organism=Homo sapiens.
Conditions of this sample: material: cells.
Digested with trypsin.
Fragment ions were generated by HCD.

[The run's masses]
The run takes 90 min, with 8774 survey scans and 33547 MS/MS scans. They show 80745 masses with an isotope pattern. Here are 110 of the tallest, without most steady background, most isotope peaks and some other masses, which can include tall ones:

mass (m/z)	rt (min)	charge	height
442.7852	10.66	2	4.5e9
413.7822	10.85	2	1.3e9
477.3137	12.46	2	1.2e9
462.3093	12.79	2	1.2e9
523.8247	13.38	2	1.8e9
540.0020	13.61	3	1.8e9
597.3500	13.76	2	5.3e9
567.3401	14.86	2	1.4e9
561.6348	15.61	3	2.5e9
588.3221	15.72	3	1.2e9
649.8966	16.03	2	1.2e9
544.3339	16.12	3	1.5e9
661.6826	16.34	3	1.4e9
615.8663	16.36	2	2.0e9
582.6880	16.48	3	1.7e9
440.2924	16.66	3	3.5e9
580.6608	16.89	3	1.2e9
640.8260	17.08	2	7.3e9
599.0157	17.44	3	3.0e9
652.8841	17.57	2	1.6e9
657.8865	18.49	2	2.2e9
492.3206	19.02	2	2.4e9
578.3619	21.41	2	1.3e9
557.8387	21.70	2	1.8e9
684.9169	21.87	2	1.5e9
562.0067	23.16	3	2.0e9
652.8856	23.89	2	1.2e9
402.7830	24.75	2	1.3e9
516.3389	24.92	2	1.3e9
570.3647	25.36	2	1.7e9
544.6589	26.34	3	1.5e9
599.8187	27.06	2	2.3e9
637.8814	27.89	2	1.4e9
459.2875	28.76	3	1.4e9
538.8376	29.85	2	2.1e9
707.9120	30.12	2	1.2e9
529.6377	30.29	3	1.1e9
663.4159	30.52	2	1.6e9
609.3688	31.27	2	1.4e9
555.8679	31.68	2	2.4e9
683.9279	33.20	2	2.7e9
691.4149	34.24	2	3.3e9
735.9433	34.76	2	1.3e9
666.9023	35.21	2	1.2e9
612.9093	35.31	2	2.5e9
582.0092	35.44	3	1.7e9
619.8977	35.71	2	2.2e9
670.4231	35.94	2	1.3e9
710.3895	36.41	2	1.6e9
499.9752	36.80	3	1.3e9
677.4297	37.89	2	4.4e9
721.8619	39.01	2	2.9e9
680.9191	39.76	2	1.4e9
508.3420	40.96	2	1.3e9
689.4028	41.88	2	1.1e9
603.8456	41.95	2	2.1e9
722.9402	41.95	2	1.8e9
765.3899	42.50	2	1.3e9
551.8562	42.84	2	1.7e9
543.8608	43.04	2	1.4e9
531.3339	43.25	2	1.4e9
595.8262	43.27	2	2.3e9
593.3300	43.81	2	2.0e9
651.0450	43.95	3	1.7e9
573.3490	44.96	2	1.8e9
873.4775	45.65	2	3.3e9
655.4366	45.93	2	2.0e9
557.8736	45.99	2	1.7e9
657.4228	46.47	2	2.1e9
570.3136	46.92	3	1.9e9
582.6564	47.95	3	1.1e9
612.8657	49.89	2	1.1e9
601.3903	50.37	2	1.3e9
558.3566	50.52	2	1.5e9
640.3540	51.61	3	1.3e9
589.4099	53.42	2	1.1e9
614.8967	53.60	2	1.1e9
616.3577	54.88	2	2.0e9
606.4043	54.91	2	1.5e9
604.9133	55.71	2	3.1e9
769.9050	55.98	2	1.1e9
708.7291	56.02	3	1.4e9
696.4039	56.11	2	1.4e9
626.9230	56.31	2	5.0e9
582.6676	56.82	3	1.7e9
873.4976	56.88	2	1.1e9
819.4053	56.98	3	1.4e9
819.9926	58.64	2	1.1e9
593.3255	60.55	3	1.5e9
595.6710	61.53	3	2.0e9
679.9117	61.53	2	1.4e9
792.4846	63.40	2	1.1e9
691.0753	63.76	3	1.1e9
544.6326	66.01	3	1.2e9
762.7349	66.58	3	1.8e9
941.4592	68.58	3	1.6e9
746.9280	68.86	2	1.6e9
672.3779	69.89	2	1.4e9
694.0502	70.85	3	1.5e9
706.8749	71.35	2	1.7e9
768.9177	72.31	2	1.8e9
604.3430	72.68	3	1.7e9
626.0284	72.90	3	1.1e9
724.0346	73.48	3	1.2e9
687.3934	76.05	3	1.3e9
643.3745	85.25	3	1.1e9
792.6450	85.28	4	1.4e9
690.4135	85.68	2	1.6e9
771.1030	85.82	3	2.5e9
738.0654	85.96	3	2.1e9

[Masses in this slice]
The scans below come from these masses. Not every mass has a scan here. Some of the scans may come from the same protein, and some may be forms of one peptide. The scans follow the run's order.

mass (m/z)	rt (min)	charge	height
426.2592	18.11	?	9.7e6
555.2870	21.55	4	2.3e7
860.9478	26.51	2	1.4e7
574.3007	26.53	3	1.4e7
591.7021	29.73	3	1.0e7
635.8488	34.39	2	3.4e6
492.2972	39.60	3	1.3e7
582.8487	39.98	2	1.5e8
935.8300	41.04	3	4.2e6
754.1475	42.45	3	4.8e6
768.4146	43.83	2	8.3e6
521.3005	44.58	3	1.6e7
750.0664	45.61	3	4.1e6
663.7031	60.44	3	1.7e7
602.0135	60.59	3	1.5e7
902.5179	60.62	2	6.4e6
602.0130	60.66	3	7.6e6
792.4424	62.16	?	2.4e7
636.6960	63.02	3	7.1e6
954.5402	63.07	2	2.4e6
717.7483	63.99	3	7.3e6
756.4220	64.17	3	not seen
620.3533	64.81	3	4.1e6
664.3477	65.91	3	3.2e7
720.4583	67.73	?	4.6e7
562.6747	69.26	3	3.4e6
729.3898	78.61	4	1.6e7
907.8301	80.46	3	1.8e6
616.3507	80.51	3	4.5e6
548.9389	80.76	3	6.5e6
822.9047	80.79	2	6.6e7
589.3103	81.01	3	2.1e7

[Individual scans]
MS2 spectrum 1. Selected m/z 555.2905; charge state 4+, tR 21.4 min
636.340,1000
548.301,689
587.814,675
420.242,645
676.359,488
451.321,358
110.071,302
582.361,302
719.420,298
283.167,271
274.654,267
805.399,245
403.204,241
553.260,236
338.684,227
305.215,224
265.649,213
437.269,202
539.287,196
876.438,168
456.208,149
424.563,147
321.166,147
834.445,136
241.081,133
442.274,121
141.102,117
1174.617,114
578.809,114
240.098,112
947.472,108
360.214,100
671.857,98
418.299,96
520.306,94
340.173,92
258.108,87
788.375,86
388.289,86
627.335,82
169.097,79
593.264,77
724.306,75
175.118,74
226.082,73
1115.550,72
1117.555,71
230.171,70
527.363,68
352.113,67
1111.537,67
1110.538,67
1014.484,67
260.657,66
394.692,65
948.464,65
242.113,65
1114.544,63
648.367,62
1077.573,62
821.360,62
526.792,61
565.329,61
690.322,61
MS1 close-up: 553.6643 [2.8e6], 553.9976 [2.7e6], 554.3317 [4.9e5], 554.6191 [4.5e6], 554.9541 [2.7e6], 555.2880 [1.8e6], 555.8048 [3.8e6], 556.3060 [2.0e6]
Peak annotations:
y1+ +K(tmtpro) 451.321
y2+ +M 582.361
y3+ +H 719.420
y3++ 360.214
y4+ +D 834.445
y7+ +GSV 1077.573
y7++ 539.287
y8+ +P 1174.617
y8++ 587.814
y9++ +P 636.340
y9+++ 424.563
y10++ +A 671.857
b1+ +(tmtpro)-D 420.242
b2+ +Q 548.301
b3+ +Q 676.359
b4+ +E 805.399
b5+ +A 876.438
b6+ +A 947.472
y2-NH3+ 565.329
y2-NH3++ 283.167
y8-H2O++ 578.809
y9-H2O++ 627.335
b4-NH3+ 788.375
a2+ 520.306
a3+ 648.367
AP-CO internal 141.102
AP internal 169.097
QE-H2O internal 240.098
PGS internal 242.113
QE internal 258.108
PGSVD internal 456.208
PPGSVD internal 553.260
PGSVDH internal 593.264
imm(H) 110.071
tag ion 305.215
Shortlist: {"(tmtpro)-DQQEAAPPGSVDHMK(tmtpro)": 0.99}
Protein: Cingulin (CGN, Q9P2M7)

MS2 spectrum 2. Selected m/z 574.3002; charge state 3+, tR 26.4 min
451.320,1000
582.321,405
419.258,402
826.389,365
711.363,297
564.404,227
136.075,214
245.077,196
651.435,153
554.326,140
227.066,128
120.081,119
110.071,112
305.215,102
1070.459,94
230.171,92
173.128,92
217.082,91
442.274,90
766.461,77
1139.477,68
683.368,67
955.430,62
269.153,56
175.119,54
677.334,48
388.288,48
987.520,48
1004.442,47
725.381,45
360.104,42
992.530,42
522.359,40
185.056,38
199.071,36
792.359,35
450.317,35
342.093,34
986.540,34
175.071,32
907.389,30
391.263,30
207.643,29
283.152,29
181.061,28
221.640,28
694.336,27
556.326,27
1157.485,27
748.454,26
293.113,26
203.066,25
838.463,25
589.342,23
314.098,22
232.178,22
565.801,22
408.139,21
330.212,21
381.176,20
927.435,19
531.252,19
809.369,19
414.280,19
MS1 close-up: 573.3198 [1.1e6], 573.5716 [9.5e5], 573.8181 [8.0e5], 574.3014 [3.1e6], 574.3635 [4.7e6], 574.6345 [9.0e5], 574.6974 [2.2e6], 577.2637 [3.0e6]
Peak annotations:
y1+ +K(tmtpro) 451.320
y2+ +L 564.404
y3+ +S 651.435
y4+ +D 766.461
b1+ +(tmtpro)-N 419.258
b2+ +Y 582.321
b3+ +E 711.363
b4+ +D 826.389
b5+ +E 955.430
b6+ +D 1070.459
b7+ +S 1157.485
y4-H2O+ 748.454
y6-H2O+ 992.530
b3-NH3+ 694.336
b4-NH3+ 809.369
b7-H2O+ 1139.477
a1+ 391.263
a2+ 554.326
a3+ 683.368
a5+ 927.435
DS-CO internal 175.071
DS-H2O internal 185.056
DS internal 203.066
ED-CO internal 217.082
ED-H2O internal 227.066
ED internal 245.077
YE internal 293.113
DED-H2O internal 342.093
DED internal 360.104
YED internal 408.139
imm(Y) 136.075
tag ion 305.215
Shortlist: {"(tmtpro)-NYEDEDSLK(tmtpro)": 0.99}
Protein: DNA topoisomerase 2-alpha (TOP2A, P11388)

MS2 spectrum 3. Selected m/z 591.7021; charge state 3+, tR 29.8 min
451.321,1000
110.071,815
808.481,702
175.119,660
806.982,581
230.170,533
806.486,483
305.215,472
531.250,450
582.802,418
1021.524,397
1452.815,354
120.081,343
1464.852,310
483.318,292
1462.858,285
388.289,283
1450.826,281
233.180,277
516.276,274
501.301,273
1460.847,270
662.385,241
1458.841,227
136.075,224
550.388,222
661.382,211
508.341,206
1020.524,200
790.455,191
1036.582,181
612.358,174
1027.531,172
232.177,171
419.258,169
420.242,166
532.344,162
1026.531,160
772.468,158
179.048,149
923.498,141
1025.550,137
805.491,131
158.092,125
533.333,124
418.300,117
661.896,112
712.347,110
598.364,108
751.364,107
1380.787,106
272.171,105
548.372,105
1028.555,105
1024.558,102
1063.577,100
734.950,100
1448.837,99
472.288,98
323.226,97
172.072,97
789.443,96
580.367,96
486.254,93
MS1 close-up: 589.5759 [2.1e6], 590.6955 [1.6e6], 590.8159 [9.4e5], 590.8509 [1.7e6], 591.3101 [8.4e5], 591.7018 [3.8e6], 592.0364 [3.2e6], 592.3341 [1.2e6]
Peak annotations:
y1+ +K(tmtpro) 451.321
y2+ +V 550.388
y4+ +EE 808.481
y5+ +D 923.498
y6+ +L 1036.582
b3++ +(tmtpro)-K(tmtpro)LD 483.318
b5++ +EE 612.358
b6++ +V 661.896
y4-H2O+ 790.455
tag ion 305.215
Shortlist: {"(tmtpro)-K(tmtpro)LDEEVK(tmtpro)": 0.95}
Protein: Cingulin (CGN, Q9P2M7) (or a close relative)

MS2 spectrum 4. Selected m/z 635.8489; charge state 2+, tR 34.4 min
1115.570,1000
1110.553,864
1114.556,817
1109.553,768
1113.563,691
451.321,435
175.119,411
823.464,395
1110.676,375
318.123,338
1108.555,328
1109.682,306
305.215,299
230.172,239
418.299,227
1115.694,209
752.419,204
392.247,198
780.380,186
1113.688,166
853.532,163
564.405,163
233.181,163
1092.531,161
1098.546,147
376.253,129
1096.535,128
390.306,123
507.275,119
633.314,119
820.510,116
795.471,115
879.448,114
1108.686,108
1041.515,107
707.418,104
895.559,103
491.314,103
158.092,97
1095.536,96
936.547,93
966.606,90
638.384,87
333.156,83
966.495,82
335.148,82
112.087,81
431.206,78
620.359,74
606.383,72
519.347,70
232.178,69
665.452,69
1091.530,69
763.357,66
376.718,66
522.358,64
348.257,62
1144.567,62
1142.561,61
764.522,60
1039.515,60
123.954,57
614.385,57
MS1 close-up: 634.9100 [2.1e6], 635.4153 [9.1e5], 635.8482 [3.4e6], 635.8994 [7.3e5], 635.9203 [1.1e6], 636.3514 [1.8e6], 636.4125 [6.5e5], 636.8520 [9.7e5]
Peak annotations:
y1+ +R 175.119
y2+ +C(cam) 335.148
y6+ 633.314
y7+ +F 780.380
y8+ +V 879.448
b1+ +(tmtpro)-S 392.247
b2+ +V 491.314
b3+ +F 638.384
b5+ +GG 752.419
b6+ +A 823.464
b7+ +I 936.547
y1-NH3+ 158.092
y2-NH3+ 318.123
y3-NH3+ 431.206
y7-NH3+ 763.357
a6+ 795.471
FGGA internal 333.156
imm(R-NH3) 112.087
tag ion 305.215
Shortlist: {"(tmtpro)-SVFGGAIC(cam)R": 0.99}
Protein: Inositol polyphosphate-4-phosphatase type I A (INPP4A, Q96PE3)

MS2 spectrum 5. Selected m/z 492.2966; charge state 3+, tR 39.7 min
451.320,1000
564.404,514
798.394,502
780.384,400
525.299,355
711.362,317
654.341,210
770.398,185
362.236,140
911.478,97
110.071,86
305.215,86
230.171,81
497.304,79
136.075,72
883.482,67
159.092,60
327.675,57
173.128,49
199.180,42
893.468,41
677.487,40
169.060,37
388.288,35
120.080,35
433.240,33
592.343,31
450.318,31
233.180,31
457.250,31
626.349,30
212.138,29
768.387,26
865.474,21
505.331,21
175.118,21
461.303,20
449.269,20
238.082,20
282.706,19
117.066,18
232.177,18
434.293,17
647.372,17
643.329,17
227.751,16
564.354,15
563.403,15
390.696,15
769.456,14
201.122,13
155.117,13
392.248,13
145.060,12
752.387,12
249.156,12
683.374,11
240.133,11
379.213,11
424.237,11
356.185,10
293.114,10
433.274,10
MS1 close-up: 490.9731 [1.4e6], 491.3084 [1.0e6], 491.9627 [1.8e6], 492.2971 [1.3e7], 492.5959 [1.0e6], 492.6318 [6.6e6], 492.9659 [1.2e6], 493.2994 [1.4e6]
Peak annotations:
y1+ +K(tmtpro) 451.320
y2+ +I 564.404
y2++ 282.706
y3+ +L 677.487
b1+ +(tmtpro)-G 362.236
b2+ +Y 525.299
b3+ +E 654.341
b4+ +G 711.362
b5+ +S 798.394
b6+ +L 911.478
y1-NH3+ 434.293
b5-H2O+ 780.384
b6-H2O+ 893.468
a2+ 497.304
a3+ 626.349
a5+ 770.398
a6+ 883.482
GS-CO internal 117.066
GS internal 145.060
SL-CO internal 173.128
SL internal 201.122
YE internal 293.114
imm(Y) 136.075
tag ion 305.215
Shortlist: {"(tmtpro)-GYEGSLIK(tmtpro)": 0.99}
Protein: RNA-binding protein with multiple splicing 2 (RBPMS2, Q6ZRY4) (or a close relative)

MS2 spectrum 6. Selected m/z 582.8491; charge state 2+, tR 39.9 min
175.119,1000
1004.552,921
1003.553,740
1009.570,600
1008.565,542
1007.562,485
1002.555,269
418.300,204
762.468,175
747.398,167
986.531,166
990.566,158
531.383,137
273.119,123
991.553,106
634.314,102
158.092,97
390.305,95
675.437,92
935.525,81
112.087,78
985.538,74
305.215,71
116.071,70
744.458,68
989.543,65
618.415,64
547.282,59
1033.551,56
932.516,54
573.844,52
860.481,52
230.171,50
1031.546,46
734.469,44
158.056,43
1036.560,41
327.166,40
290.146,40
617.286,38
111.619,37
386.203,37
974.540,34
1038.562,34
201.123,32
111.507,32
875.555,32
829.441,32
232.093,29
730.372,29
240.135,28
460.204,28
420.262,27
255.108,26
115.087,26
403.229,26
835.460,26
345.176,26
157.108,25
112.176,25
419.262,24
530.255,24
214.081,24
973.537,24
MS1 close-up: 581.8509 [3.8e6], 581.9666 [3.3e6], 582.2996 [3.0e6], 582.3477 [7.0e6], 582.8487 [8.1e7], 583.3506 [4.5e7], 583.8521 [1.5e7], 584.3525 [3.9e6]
Peak annotations:
y1+ +R 175.119
y2+ +D 290.146
y3+ +L 403.229
y5+ +GS 547.282
y6+ +S 634.314
y7+ +L 747.398
b1+ +(tmtpro)-L 418.300
b2+ +L 531.383
b3+ +S 618.415
b4+ +G 675.437
b5+ +S 762.468
b6+ +L 875.555
b7+ +D 990.566
y1-H2O+ 157.108
y1-NH3+ 158.092
y2-NH3+ 273.119
y3-NH3+ 386.203
y5-NH3+ 530.255
y6-NH3+ 617.286
y7-NH3+ 730.372
b5-H2O+ 744.458
a1+ 390.305
a5+ 734.469
precursor-H2O++ 573.844
SGS-H2O internal 214.081
SGS internal 232.093
LSGS internal 345.176
imm(R-NH3) 112.087
tag ion 305.215
Shortlist: {"(tmtpro)-LLSGSLDR": 0.99}
Protein: U3 small nucleolar RNA-associated protein 15 homolog (UTP15, Q8TED0)

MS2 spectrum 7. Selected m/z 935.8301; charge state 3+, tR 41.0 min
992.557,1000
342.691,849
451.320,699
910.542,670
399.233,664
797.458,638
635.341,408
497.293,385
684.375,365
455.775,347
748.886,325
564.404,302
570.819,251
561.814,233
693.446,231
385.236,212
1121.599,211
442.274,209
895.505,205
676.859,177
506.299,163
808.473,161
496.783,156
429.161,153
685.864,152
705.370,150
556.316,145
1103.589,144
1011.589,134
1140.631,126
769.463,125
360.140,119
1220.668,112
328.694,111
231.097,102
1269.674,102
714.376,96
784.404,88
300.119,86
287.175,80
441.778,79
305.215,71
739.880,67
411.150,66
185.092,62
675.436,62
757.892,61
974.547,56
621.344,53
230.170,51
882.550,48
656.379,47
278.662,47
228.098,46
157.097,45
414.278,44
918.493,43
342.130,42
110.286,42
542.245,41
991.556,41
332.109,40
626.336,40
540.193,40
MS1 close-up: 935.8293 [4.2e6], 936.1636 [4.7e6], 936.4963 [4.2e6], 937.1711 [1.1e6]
Peak annotations:
y1+ +K(tmtpro) 451.320
y2+ +I 564.404
y3+ +E 693.446
y4+ +D 808.473
y5+ +S 895.505
y6+ +P 992.557
y6++ 496.783
y7+ +E 1121.599
y8+ +V 1220.668
b1+ +(tmtpro)-H 442.274
b2+ +N 556.316
b2++ 278.662
b3+ +Q 684.375
b3++ 342.691
b4+ +I 797.458
b4++ 399.233
b5+ +I 910.542
b5++ 455.775
b6+ +T 1011.589
b6++ 506.299
b7+ +E 1140.631
b7++ 570.819
b8+ +E 1269.674
b8++ 635.341
b9++ +T 685.864
b10++ +G 714.376
b11++ +S 757.892
y3-H2O+ 675.436
y6-H2O+ 974.547
y7-H2O+ 1103.589
b6-H2O++ 497.293
b7-H2O++ 561.814
b8-H2O++ 626.336
b9-H2O++ 676.859
b10-H2O++ 705.370
b11-H2O++ 748.886
b12-H2O++ 784.404
a1+ 414.278
a3+ 656.379
a4+ 769.463
a5+ 882.550
PS-CO internal 157.097
PS internal 185.092
TE internal 231.097
PSD internal 300.119
SDE internal 332.109
TEE-H2O internal 342.130
TEE internal 360.140
EPSD internal 429.161
PSDEI internal 542.245
tag ion 305.215
Shortlist: {"(tmtpro)-HNQIITEETGSAVEPSDEIK(tmtpro)": 0.99}
Protein: DENN domain-containing protein 4C (DENND4C, Q5VZ89)

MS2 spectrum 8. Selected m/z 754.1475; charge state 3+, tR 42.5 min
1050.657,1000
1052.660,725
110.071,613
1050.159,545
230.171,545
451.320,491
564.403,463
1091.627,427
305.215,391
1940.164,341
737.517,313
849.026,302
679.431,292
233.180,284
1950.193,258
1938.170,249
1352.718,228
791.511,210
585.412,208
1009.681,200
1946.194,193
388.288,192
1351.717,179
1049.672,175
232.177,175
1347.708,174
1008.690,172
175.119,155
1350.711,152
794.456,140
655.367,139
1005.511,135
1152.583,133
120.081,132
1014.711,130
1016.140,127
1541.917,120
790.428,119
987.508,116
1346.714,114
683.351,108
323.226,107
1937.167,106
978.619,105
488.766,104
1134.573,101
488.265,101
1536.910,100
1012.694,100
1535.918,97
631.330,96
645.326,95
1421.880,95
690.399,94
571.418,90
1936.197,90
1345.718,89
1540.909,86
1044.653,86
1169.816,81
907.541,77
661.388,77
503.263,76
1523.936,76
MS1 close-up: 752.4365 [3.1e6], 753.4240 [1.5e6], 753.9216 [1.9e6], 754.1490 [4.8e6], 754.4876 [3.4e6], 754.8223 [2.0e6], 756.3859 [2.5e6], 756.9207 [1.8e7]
Peak annotations:
y1+ +K(tmtpro) 451.320
y2+ +L 564.403
y3+ +D 679.431
y4+ +D 794.456
y5+ +L 907.541
y7+ +PS 1091.627
y8+ +K(tmtpro) 1523.936
b1+ +(tmtpro)-K(tmtpro) 737.517
b2+ +K(tmtpro) 1169.816
b2++ 585.412
b6++ 791.511
b7++ +D 849.026
tag ion 305.215
Shortlist: {"(tmtpro)-K(tmtpro)K(tmtpro)PSLDDLK(tmtpro)": 0.90}
Protein: Probable E3 ubiquitin-protein ligase HERC4 (HERC4, Q5GLZ8)

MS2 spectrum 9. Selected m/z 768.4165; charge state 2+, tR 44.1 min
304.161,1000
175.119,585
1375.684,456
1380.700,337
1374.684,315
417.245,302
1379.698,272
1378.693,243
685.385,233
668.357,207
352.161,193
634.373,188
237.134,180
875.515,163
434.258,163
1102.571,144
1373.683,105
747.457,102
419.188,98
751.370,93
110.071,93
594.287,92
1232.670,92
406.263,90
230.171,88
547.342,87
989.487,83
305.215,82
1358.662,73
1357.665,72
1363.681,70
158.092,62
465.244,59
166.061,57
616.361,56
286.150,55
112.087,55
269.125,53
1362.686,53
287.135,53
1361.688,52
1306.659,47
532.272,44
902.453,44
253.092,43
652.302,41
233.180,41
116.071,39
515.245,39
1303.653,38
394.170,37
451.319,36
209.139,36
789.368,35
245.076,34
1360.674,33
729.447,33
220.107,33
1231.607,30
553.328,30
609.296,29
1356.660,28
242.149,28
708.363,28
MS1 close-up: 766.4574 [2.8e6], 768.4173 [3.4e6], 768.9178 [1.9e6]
Peak annotations:
y1+ +R 175.119
y2+ +E 304.161
y3+ +D 419.188
y6+ +QIE 789.368
y7+ +I 902.453
y8+ +S 989.487
y9+ +L 1102.571
b1+ +(tmtpro)-E 434.258
b2+ +L 547.342
b3+ +S 634.373
b4+ +I 747.457
b5+ +Q 875.515
b8+ +IED 1232.670
y1-NH3+ 158.092
y2-H2O+ 286.150
y2-NH3+ 287.135
b3-H2O+ 616.361
b4-H2O+ 729.447
a1+ 406.263
IQ internal 242.149
ED internal 245.076
imm(R-NH3) 112.087
tag ion 305.215
Shortlist: {"(tmtpro)-ELSIQIEDER": 0.98}
Protein: Cingulin (CGN, Q9P2M7)

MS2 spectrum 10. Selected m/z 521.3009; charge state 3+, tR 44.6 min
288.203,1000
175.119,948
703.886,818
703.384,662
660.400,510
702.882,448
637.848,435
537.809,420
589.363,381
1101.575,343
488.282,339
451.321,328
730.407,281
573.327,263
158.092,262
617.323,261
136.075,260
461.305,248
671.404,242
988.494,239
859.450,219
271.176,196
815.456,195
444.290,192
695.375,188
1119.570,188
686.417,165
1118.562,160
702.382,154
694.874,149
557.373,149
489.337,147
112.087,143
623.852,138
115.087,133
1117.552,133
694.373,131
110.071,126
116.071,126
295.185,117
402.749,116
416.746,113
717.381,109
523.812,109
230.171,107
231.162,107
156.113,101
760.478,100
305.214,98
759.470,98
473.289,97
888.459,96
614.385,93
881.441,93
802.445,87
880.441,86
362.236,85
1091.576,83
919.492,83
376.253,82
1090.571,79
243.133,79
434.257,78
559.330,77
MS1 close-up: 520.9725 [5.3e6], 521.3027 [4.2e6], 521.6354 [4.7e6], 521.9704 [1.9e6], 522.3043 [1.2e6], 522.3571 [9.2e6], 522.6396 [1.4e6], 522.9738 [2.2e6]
Peak annotations:
y1+ +R 175.119
y2+ +L 288.203
y4+ +AE 488.282
y5+ +E 617.323
y6+ +L 730.407
y7+ +E 859.450
y8+ +E 988.494
y9+ +I 1101.575
b1++ +(tmtpro)-R 231.162
b4++ +IEE 416.746
b5++ +L 473.289
b6++ +E 537.809
b7++ +A 573.327
b8++ +E 637.848
y1-NH3+ 158.092
y2-NH3+ 271.176
b2-NH3+ 557.373
b3-NH3+ 686.417
b4-NH3+ 815.456
IE internal 243.133
imm(R-NH3) 112.087
tag ion 305.214
Shortlist: {"(tmtpro)-RIEELEAELR": 0.99}
Protein: Homer protein homolog 2 (HOMER2, Q9NSB8)

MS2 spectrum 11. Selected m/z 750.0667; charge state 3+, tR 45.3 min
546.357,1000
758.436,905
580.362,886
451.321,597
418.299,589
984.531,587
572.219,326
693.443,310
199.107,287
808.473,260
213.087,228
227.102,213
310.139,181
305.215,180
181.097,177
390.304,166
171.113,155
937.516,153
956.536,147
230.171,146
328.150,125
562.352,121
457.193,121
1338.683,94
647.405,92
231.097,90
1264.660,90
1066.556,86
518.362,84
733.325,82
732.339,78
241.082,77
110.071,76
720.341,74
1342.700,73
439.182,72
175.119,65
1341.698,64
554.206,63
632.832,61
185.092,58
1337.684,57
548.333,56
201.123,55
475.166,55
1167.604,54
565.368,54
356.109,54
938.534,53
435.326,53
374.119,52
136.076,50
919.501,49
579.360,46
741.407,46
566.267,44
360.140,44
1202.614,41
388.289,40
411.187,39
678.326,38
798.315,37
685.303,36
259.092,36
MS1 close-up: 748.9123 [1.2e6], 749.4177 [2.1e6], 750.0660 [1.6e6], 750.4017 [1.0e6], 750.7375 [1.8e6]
Peak annotations:
y1+ +K(tmtpro) 451.321
y2+ +E 580.362
y3+ +I 693.443
y4+ +D 808.473
y5+ +E 937.516
y6+ +E 1066.556
y7+ +T 1167.604
y8+ +P 1264.660
y8++ 632.832
b1+ +(tmtpro)-L 418.299
b2+ +Q 546.357
b4+ +PD 758.436
b6+ +PE 984.531
y2-H2O+ 562.352
y5-H2O+ 919.501
b4-NH3+ 741.407
a1+ 390.304
a2+ 518.362
a6+ 956.536
PT-CO internal 171.113
PT-H2O internal 181.097
PD-CO internal 185.092
PT internal 199.107
PD internal 213.087
PE internal 227.102
TE internal 231.097
EE-H2O internal 241.082
EE internal 259.092
PDP internal 310.139
EPT internal 328.150
EED-H2O internal 356.109
TEE internal 360.140
EED internal 374.119
PDPE internal 439.182
EPTE internal 457.193
TEED internal 475.166
PTEED internal 572.219
PTEEDI internal 685.303
tag ion 305.215
Shortlist: {"(tmtpro)-LQPDPEPTEEDIEK(tmtpro)": 0.99}
Protein: Lysine-specific demethylase 5C (KDM5C, P41229) (or a close relative)

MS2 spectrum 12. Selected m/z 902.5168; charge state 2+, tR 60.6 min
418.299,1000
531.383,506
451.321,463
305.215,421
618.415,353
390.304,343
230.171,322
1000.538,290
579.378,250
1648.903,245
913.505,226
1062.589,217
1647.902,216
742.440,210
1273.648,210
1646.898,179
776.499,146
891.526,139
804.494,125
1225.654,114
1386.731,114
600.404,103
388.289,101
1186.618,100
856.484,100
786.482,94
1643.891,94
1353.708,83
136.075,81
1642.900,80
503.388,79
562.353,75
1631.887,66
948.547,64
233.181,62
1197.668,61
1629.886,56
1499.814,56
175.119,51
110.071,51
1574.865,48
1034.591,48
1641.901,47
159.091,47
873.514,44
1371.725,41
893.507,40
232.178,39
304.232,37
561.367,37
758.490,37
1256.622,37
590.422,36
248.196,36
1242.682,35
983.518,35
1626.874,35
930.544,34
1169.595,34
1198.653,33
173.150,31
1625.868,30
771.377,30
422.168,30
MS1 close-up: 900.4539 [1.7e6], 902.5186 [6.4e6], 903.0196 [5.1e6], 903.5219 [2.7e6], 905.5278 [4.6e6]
Peak annotations:
y1+ +K(tmtpro) 451.321
y2+ +Q 579.378
y3+ +Y 742.440
y4+ +N 856.484
y5+ +G 913.505
y6+ +S 1000.538
y7+ +W 1186.618
y8+ +S 1273.648
y9+ +I 1386.731
b1+ +(tmtpro)-L 418.299
b2+ +I 531.383
b3+ +S 618.415
b4+ +W 804.494
b5+ +S 891.526
b6+ +G 948.547
b7+ +N 1062.589
b8+ +Y 1225.654
b9+ +Q 1353.708
y2-H2O+ 561.367
y2-NH3+ 562.353
y6-NH3+ 983.518
y7-NH3+ 1169.595
y8-NH3+ 1256.622
b3-H2O+ 600.404
b4-H2O+ 786.482
b5-H2O+ 873.514
b6-H2O+ 930.544
a1+ 390.304
a2+ 503.388
a3+ 590.422
a4+ 776.499
a7+ 1034.591
precursor-H2O++ 893.507
SGNY internal 422.168
imm(Y) 136.075
imm(W) 159.091
tag ion 305.215
Shortlist: {"(tmtpro)-LISWSGNYQK(tmtpro)": 0.99}
Protein: Echinoderm microtubule-associated protein-like 1 (EML1, O00423)

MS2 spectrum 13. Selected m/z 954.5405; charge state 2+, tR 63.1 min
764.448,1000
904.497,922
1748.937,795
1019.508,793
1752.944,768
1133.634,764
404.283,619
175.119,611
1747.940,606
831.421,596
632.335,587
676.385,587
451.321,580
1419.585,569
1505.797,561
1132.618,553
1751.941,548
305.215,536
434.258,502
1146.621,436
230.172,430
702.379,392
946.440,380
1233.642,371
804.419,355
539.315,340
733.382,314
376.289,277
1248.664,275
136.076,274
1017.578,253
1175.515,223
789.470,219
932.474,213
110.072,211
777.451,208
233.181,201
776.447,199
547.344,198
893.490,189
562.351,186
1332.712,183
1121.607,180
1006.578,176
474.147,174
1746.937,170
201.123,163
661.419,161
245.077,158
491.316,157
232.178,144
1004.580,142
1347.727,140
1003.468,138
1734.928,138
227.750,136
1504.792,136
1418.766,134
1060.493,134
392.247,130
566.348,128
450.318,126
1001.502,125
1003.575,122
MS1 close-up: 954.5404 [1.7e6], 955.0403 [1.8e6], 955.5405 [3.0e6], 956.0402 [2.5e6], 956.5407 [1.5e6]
Peak annotations:
y1+ +R 175.119
y9+ 1004.580
y10+ +Q 1132.618
y14+ 1504.792
b1+ +(tmtpro)-V 404.283
b2+ +S 491.316
b3+ +A 562.351
b4+ +V 661.419
b5+ +D 776.447
b6+ +Q 904.497
b7+ +V 1003.575
a1+ 376.289
tag ion 305.215
Shortlist: {"(tmtpro)-VSAVDQVSQTISLTR": 0.99}
Protein: Enhancer of mRNA-decapping protein 3 (EDC3, Q96F86)

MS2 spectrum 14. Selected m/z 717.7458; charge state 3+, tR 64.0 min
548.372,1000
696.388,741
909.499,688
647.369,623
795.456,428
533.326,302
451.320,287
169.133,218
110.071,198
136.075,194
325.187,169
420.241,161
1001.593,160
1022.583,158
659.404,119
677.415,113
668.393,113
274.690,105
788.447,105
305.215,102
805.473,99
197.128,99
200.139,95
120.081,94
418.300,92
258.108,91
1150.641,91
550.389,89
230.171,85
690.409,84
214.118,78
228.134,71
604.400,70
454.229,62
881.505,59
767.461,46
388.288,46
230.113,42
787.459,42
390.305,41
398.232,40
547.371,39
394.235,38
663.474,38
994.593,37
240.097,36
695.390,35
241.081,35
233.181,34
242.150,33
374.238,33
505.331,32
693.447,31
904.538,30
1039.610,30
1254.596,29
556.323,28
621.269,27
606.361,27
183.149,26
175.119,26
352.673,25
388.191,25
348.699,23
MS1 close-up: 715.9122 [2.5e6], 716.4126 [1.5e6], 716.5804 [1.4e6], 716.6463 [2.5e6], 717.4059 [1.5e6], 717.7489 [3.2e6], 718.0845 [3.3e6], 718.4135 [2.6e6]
Peak annotations:
y1+ +K(tmtpro) 451.320
y2+ +P 548.372
y2++ 274.690
y3+ +E 677.415
y4+ +Q 805.473
y5+ +V 904.538
y6+ +P 1001.593
b1+ +(tmtpro)-D 420.241
b2+ +L 533.326
b3+ +Y 696.388
b4+ +V 795.456
b5+ +N 909.499
b6+ +I 1022.583
b7+ +Q 1150.641
y3-H2O+ 659.404
y4-H2O+ 787.459
y4-NH3+ 788.447
y4-H2O++ 394.235
y7-H2O++ 556.323
a2+ 505.331
a3+ 668.393
a4+ 767.461
a5+ 881.505
a6+ 994.593
PV-CO internal 169.133
PV internal 197.128
NI-CO internal 200.139
VN internal 214.118
NI internal 228.134
QE-CO internal 230.113
QE-H2O internal 240.097
IQ internal 242.150
QE internal 258.108
QPV internal 325.187
PVQE internal 454.229
imm(Y) 136.075
tag ion 305.215
Shortlist: {"(tmtpro)-DLYVNIQPVQEPK(tmtpro)": 0.99}
Protein: RNA 3'-terminal phosphate cyclase (RTCA, O00442)

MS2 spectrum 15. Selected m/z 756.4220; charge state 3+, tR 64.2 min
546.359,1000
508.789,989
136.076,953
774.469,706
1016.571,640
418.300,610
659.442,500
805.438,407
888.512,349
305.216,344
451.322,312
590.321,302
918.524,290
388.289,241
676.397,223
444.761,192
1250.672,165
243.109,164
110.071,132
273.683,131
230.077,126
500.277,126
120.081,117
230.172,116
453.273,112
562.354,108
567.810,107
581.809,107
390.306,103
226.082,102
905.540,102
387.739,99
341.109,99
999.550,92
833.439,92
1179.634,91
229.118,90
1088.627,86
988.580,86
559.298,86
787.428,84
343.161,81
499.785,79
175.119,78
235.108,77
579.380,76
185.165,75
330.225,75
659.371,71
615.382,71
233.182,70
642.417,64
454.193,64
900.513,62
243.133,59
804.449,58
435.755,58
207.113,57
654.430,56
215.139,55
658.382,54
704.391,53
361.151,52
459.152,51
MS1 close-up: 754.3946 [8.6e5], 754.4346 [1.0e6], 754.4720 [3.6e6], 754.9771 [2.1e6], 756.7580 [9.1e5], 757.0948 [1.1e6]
Peak annotations:
y1+ +K(tmtpro) 451.322
y2+ +Q 579.380
y3+ +N(-nh3) 676.397
y4+ +E 805.438
y5+ +L 918.524
y7+ +AV 1088.627
b1+ +(tmtpro)-L 418.300
b2+ +Q 546.359
b3+ +L 659.442
b4+ +D 774.469
b5+ +N 888.512
b6+ +Q 1016.571
b7+ +Y 1179.634
b8+ +A 1250.672
y2-NH3+ 562.354
y3-H2O+ 658.382
y3-NH3+ 659.371
y4-H2O+ 787.428
y5-H2O+ 900.513
b3-NH3+ 642.417
b6-NH3+ 999.550
a1+ 390.306
a6+ 988.580
YA-CO internal 207.113
LE-CO internal 215.139
N(-nh3)Q internal 226.082
LD internal 229.118
DN internal 230.077
YA internal 235.108
NQ internal 243.109
LE internal 243.133
LDN internal 343.161
imm(Y) 136.076
tag ion 305.216
Shortlist: {"(tmtpro)-LQLDNQYAVLEN(-nh3)QK(tmtpro)": 0.75}
Protein: Protein CDV3 homolog (CDV3, Q9UKY7), if the peptide is right

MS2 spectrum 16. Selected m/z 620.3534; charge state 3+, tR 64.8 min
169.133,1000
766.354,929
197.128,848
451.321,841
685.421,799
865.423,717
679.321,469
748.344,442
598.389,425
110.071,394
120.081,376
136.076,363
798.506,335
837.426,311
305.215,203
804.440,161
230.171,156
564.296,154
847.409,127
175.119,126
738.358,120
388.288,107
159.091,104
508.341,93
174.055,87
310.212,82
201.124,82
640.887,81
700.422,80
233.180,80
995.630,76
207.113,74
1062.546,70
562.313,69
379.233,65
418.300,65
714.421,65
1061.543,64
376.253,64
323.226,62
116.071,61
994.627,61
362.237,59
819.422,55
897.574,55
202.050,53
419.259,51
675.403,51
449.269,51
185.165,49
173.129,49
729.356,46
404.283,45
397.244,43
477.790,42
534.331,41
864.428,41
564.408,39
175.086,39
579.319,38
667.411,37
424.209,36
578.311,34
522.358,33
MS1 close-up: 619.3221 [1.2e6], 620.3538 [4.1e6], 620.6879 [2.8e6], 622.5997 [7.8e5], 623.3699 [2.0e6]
Peak annotations:
y1+ +K(tmtpro) 451.321
y2+ +F 598.389
y3+ +S 685.421
y4+ +I 798.506
y5+ +V 897.574
y6+ +P 994.627
b1+ +(tmtpro)-G 362.237
b2+ +S 449.269
b3+ +D 564.296
b4+ +D 679.321
b5+ +S 766.354
b6+ +V 865.423
b8+ +PV 1061.543
y3-H2O+ 667.411
b5-H2O+ 748.344
b6-H2O+ 847.409
a5+ 738.358
a6+ 837.426
VP-CO internal 169.133
IS-CO internal 173.129
VP internal 197.128
IS internal 201.124
PVI internal 310.212
PVIS internal 397.244
imm(F) 120.081
tag ion 305.215
y6+ M+1 995.630
b8+ M+1 1062.546
Shortlist: {"(tmtpro)-GSDDSVPVISFK(tmtpro)": 0.99}
Protein: Ribosomal protein S6 kinase delta-1 (RPS6KC1, Q96S38)

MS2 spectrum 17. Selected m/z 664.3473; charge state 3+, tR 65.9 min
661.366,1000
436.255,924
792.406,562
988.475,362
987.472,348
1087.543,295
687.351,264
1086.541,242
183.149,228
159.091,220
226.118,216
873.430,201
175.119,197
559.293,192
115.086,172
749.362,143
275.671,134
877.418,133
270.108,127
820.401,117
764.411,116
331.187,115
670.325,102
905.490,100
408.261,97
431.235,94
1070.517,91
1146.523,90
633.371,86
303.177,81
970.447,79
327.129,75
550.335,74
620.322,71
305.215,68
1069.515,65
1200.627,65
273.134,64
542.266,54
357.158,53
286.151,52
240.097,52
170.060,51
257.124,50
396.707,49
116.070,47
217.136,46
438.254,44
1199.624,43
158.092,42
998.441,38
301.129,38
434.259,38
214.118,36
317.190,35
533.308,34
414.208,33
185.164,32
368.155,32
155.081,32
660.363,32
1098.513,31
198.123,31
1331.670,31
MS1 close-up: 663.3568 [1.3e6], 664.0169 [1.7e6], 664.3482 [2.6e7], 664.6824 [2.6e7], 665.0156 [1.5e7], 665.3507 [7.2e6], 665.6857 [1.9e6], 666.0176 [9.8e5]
Peak annotations:
y1+ +R 175.119
y2+ +Q 303.177
y3+ +Q 431.235
y4+ +Q 559.293
y5+ +Q 687.351
y6+ +W 873.430
y7+ +N 987.472
y8+ +V 1086.541
y9+ +I 1199.624
b1+ +(tmtpro)-M 436.255
b2+ +P 533.308
b3+ +Q 661.366
b4+ +M 792.406
b5+ +I 905.490
y1-NH3+ 158.092
y2-NH3+ 286.151
y3-NH3+ 414.208
y4-NH3+ 542.266
y5-NH3+ 670.325
y7-NH3+ 970.447
y8-NH3+ 1069.515
a1+ 408.261
a3+ 633.371
a4+ 764.411
PQ-CO internal 198.123
VN internal 214.118
PQ internal 226.118
QQ internal 257.124
NW-CO internal 273.134
NW internal 301.129
PQM internal 357.158
imm(W) 159.091
tag ion 305.215
y7+ M+1 988.475
y8+ M+1 1087.543
Shortlist: {"(tmtpro)-MPQMIVNWQQQQR": 0.99}
Protein: Large ribosomal subunit protein mL64 (GADD45GIP1, Q8TAE8)

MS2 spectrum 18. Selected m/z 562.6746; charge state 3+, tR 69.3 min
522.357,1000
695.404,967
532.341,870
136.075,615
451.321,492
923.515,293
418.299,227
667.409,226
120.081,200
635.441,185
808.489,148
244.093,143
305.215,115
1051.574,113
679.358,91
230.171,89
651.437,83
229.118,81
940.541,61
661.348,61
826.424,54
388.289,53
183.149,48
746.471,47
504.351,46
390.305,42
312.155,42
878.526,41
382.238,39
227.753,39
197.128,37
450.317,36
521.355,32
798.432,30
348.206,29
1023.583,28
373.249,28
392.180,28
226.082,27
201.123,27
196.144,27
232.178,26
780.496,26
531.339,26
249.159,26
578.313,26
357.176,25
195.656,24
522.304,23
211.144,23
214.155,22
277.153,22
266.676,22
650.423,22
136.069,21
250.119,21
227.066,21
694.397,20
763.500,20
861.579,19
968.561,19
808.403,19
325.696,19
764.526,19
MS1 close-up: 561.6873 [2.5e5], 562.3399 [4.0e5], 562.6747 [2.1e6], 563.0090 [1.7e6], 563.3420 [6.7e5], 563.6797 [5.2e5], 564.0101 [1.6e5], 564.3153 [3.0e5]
Peak annotations:
y1+ +K(tmtpro) 451.321
y2+ +A 522.357
y3+ +I 635.441
y4+ +Q 763.500
y5+ +D 878.526
b1+ +(tmtpro)-L 418.299
b2+ +N 532.341
b3+ +Y 695.404
b4+ +L 808.489
b5+ +D 923.515
b6+ +Q 1051.574
y4-NH3+ 746.471
a1+ 390.305
a2+ 504.351
a3+ 667.409
a4+ 780.496
a6+ 1023.583
LD-CO internal 201.123
LD internal 229.118
DQ internal 244.093
YL-CO internal 249.159
YL internal 277.153
LDQ internal 357.176
YLD internal 392.180
imm(Y) 136.075
tag ion 305.215
Shortlist: {"(tmtpro)-LNYLDQIAK(tmtpro)": 0.99}
Protein: Lysine-specific demethylase 5C (KDM5C, P41229) (or a close relative)

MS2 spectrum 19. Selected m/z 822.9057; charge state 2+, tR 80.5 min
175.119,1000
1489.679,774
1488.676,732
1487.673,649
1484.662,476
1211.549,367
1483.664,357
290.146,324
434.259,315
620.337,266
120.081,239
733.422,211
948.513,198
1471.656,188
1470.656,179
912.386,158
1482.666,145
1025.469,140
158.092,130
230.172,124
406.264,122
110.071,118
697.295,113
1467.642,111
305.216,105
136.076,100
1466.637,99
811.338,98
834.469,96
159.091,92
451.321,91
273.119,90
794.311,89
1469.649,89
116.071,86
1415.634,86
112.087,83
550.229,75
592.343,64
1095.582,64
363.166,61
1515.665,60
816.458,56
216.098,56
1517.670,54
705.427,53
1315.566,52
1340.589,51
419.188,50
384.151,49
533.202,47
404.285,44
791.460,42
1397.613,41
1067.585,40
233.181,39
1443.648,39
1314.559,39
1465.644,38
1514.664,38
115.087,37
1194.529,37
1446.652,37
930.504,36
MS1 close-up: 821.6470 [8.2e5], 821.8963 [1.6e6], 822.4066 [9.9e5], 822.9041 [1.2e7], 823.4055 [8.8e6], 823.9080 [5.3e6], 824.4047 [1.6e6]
Peak annotations:
y1+ +R 175.119
y2+ +D 290.146
y3+ +E 419.188
y4+ +M 550.229
y5+ +F 697.295
y6+ +N 811.338
y7+ +T 912.386
y8+ +L 1025.469
y9+ +W 1211.549
b1+ +(tmtpro)-E 434.259
b2+ +W 620.337
b3+ +L 733.422
b4+ +T 834.469
b5+ +N 948.513
b6+ +F 1095.582
y1-NH3+ 158.092
y2-NH3+ 273.119
y4-NH3+ 533.202
y6-NH3+ 794.311
y9-NH3+ 1194.529
b4-H2O+ 816.458
b5-H2O+ 930.504
a1+ 406.264
a2+ 592.343
a3+ 705.427
a6+ 1067.585
TN internal 216.098
TNF internal 363.166
imm(R-NH3) 112.087
imm(F) 120.081
imm(W) 159.091
tag ion 305.216
Shortlist: {"(tmtpro)-EWLTNFMEDR": 0.99}
Protein: DNA topoisomerase 2-alpha (TOP2A, P11388) (or a close relative)

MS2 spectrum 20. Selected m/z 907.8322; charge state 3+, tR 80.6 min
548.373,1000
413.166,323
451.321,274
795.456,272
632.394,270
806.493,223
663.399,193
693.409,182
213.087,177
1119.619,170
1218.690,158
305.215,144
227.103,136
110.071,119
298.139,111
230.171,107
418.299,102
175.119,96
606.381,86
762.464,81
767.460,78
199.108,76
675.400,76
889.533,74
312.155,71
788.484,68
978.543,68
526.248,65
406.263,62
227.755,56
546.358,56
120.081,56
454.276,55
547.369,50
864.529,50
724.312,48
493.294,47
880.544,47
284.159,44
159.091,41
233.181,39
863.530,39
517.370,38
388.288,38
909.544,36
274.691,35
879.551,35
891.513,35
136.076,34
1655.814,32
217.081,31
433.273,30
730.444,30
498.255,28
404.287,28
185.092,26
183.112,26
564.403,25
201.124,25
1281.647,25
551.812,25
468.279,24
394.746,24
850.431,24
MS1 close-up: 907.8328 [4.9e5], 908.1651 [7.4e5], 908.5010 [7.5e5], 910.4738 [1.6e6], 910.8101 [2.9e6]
Peak annotations:
y1+ +K(tmtpro) 451.321
y2+ +P 548.373
y2++ 274.691
y3+ +D 663.399
y4+ +V 762.464
y5+ +E 891.513
y6+ +S 978.543
b1+ +(tmtpro)-T 406.263
b2+ +S 493.294
b3+ +L 606.381
b4+ +S 693.409
b5+ +L 806.493
b8+ +TPD 1119.619
b9+ +V 1218.690
y13-H2O++ 850.431
b4-H2O+ 675.400
b5-H2O+ 788.484
b6-H2O+ 889.533
SL-H2O internal 183.112
PD-CO internal 185.092
TP internal 199.108
SL internal 201.124
PD internal 213.087
SE internal 217.081
PE internal 227.103
PEA internal 298.139
PDV internal 312.155
PEAD internal 413.166
PEADL internal 526.248
tag ion 305.215
Shortlist: {"(tmtpro)-TSLSLTPDVPEADLSEVDPK(tmtpro)": 0.99}
Protein: SWI/SNF-related matrix-associated actin-dependent regulator of chromatin subfamily A-like protein 1 (SMARCAL1, Q9NZC9)

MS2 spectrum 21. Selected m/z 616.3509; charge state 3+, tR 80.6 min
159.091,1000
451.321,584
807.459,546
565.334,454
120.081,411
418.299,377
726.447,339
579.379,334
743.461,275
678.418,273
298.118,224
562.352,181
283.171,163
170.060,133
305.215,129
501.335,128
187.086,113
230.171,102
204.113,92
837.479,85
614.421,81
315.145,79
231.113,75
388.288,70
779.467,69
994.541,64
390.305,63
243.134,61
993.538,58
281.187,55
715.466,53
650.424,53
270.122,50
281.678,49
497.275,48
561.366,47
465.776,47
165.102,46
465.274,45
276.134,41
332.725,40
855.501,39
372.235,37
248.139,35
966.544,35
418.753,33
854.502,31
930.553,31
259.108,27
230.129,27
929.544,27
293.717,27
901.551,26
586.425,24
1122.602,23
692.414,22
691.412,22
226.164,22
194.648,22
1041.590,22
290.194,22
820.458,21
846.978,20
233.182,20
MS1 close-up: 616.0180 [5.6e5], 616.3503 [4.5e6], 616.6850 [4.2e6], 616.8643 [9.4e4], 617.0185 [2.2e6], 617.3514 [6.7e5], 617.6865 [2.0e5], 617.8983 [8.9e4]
Peak annotations:
y1+ +K(tmtpro) 451.321
y1++ 226.164
y2+ +Q 579.379
y2++ 290.194
y3+ +F 726.447
y4+ +Q 854.502
b1+ +(tmtpro)-L 418.299
b2+ +M(ox) 565.334
b3+ +L 678.418
b4+ +E 807.459
b5+ +W 993.538
y2-H2O+ 561.366
y2-NH3+ 562.352
y2-NH3++ 281.678
y4-NH3+ 837.479
b2-CH4SO+ 501.335
b3-CH4SO+ 614.421
b4-CH4SO+ 743.461
b5-CH4SO+ 929.544
a1+ 390.305
a3+ 650.424
a4+ 779.467
LE internal 243.134
QF-CO internal 248.139
QF internal 276.134
WQ internal 315.145
imm(F) 120.081
imm(W) 159.091
tag ion 305.215
b5-CH4SO+ M+1 930.553
b5+ M+1 994.541
Shortlist: {"(tmtpro)-LM(ox)LEWQFQK(tmtpro)": 0.99}
Protein: Afadin (AFDN, P55196)

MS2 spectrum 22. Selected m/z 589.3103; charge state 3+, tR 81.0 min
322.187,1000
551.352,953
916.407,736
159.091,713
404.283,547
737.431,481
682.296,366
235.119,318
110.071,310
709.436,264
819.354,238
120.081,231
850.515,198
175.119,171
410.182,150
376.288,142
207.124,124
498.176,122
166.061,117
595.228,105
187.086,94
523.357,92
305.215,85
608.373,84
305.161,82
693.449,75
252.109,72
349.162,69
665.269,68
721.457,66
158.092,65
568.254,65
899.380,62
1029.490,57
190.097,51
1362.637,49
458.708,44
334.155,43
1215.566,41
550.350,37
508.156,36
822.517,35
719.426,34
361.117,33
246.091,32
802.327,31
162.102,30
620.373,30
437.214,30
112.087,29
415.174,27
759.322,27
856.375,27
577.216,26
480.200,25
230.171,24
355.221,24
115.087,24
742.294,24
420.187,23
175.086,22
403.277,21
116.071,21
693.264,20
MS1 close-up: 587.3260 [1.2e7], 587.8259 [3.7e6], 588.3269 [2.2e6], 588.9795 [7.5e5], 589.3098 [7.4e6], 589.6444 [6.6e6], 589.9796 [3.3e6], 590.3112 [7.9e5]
Peak annotations:
y1+ +R 175.119
y2+ +F 322.187
y3+ +D 437.214
y4+ +M 568.254
y5+ +N 682.296
y6+ +H 819.354
y6++ 410.182
y7+ +P 916.407
y7++ 458.708
y8+ +L 1029.490
y9+ +W 1215.566
y10+ +F 1362.637
b1+ +(tmtpro)-V 404.283
b2+ +F 551.352
b3+ +W 737.431
b4+ +L 850.515
y1-NH3+ 158.092
y2-NH3+ 305.161
y3-NH3+ 420.187
y5-NH3+ 665.269
y6-NH3+ 802.327
y7-NH3+ 899.380
b3-H2O+ 719.426
a1+ 376.288
a2+ 523.357
a3+ 709.436
a4+ 822.517
PH-CO internal 207.124
PH internal 235.119
NM internal 246.091
HN internal 252.109
FW internal 334.155
PHN internal 349.162
NMD internal 361.117
PHNM internal 480.200
HNMD internal 498.176
PHNMD internal 595.228
PHNMDF internal 742.294
imm(H) 110.071
imm(R-NH3) 112.087
imm(F) 120.081
imm(W) 159.091
tag ion 305.215
Shortlist: {"(tmtpro)-VFWLPHNMDFR": 0.99}
Protein: DNA-directed RNA polymerase, mitochondrial (POLRMT, O00411)

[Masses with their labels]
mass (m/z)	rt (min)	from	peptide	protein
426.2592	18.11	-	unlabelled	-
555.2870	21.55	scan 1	(tmtpro)-DQQEAAPPGSVDHMK(tmtpro)	CGN
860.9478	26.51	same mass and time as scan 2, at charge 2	(tmtpro)-NYEDEDSLK(tmtpro)	TOP2A
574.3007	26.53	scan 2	(tmtpro)-NYEDEDSLK(tmtpro)	TOP2A
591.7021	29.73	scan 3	(tmtpro)-K(tmtpro)LDEEVK(tmtpro)	CGN (or a close relative)
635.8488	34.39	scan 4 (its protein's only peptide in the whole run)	(tmtpro)-SVFGGAIC(cam)R	INPP4A (rests on one peptide)
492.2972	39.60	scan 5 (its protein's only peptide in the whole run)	(tmtpro)-GYEGSLIK(tmtpro)	RBPMS2 (or a close relative) (rests on one peptide)
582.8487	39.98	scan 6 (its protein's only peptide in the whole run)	(tmtpro)-LLSGSLDR	UTP15 (rests on one peptide)
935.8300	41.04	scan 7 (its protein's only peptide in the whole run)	(tmtpro)-HNQIITEETGSAVEPSDEIK(tmtpro)	DENND4C (rests on one peptide)
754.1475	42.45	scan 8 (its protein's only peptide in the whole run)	(tmtpro)-K(tmtpro)K(tmtpro)PSLDDLK(tmtpro)	HERC4 (rests on one peptide)
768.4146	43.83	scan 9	(tmtpro)-ELSIQIEDER	CGN
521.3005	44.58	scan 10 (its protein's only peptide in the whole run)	(tmtpro)-RIEELEAELR	HOMER2 (rests on one peptide)
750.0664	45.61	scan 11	(tmtpro)-LQPDPEPTEEDIEK(tmtpro)	KDM5C (or a close relative)
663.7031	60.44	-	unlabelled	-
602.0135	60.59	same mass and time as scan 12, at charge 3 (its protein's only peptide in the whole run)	(tmtpro)-LISWSGNYQK(tmtpro)	EML1 (rests on one peptide)
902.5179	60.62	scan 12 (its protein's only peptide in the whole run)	(tmtpro)-LISWSGNYQK(tmtpro)	EML1 (rests on one peptide)
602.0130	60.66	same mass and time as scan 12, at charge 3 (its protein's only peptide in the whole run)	(tmtpro)-LISWSGNYQK(tmtpro)	EML1 (rests on one peptide)
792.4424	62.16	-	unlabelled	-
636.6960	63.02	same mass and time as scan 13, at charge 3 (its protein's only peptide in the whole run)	(tmtpro)-VSAVDQVSQTISLTR	EDC3 (rests on one peptide)
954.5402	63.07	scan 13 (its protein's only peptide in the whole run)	(tmtpro)-VSAVDQVSQTISLTR	EDC3 (rests on one peptide)
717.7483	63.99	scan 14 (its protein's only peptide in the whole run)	(tmtpro)-DLYVNIQPVQEPK(tmtpro)	RTCA (rests on one peptide)
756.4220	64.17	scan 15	(tmtpro)-LQLDNQYAVLEN(-nh3)QK(tmtpro) (uncertain)	CDV3, if the peptide is right
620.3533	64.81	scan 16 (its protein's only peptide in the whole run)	(tmtpro)-GSDDSVPVISFK(tmtpro)	RPS6KC1 (rests on one peptide)
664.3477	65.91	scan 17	(tmtpro)-MPQMIVNWQQQQR	GADD45GIP1
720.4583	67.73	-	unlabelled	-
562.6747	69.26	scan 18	(tmtpro)-LNYLDQIAK(tmtpro)	KDM5C (or a close relative)
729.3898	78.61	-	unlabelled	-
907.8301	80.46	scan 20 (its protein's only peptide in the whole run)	(tmtpro)-TSLSLTPDVPEADLSEVDPK(tmtpro)	SMARCAL1 (rests on one peptide)
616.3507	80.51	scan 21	(tmtpro)-LM(ox)LEWQFQK(tmtpro)	AFDN
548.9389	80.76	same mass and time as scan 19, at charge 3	(tmtpro)-EWLTNFMEDR	TOP2A (or a close relative)
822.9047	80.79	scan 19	(tmtpro)-EWLTNFMEDR	TOP2A (or a close relative)
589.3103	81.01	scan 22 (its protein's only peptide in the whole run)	(tmtpro)-VFWLPHNMDFR	POLRMT (rests on one peptide)

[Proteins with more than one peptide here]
- Scans 1, 3 and 9: 3 peptides of Cingulin (CGN, Q9P2M7). These scans cover residues 301-315, 374-380 and 1084-1093 of its 1203 residues. 1 of the peptides could also come from a close relative.
- Scans 2 and 19: 2 peptides of DNA topoisomerase 2-alpha (TOP2A, P11388). These scans cover residues 521-529 and 663-672 of its 1531 residues. 1 of the peptides could also come from a close relative.
- Scans 11 and 18: 2 peptides of Lysine-specific demethylase 5C (KDM5C, P41229). These scans cover residues 83-91 and 216-229 of its 1560 residues. Each could also come from a close relative.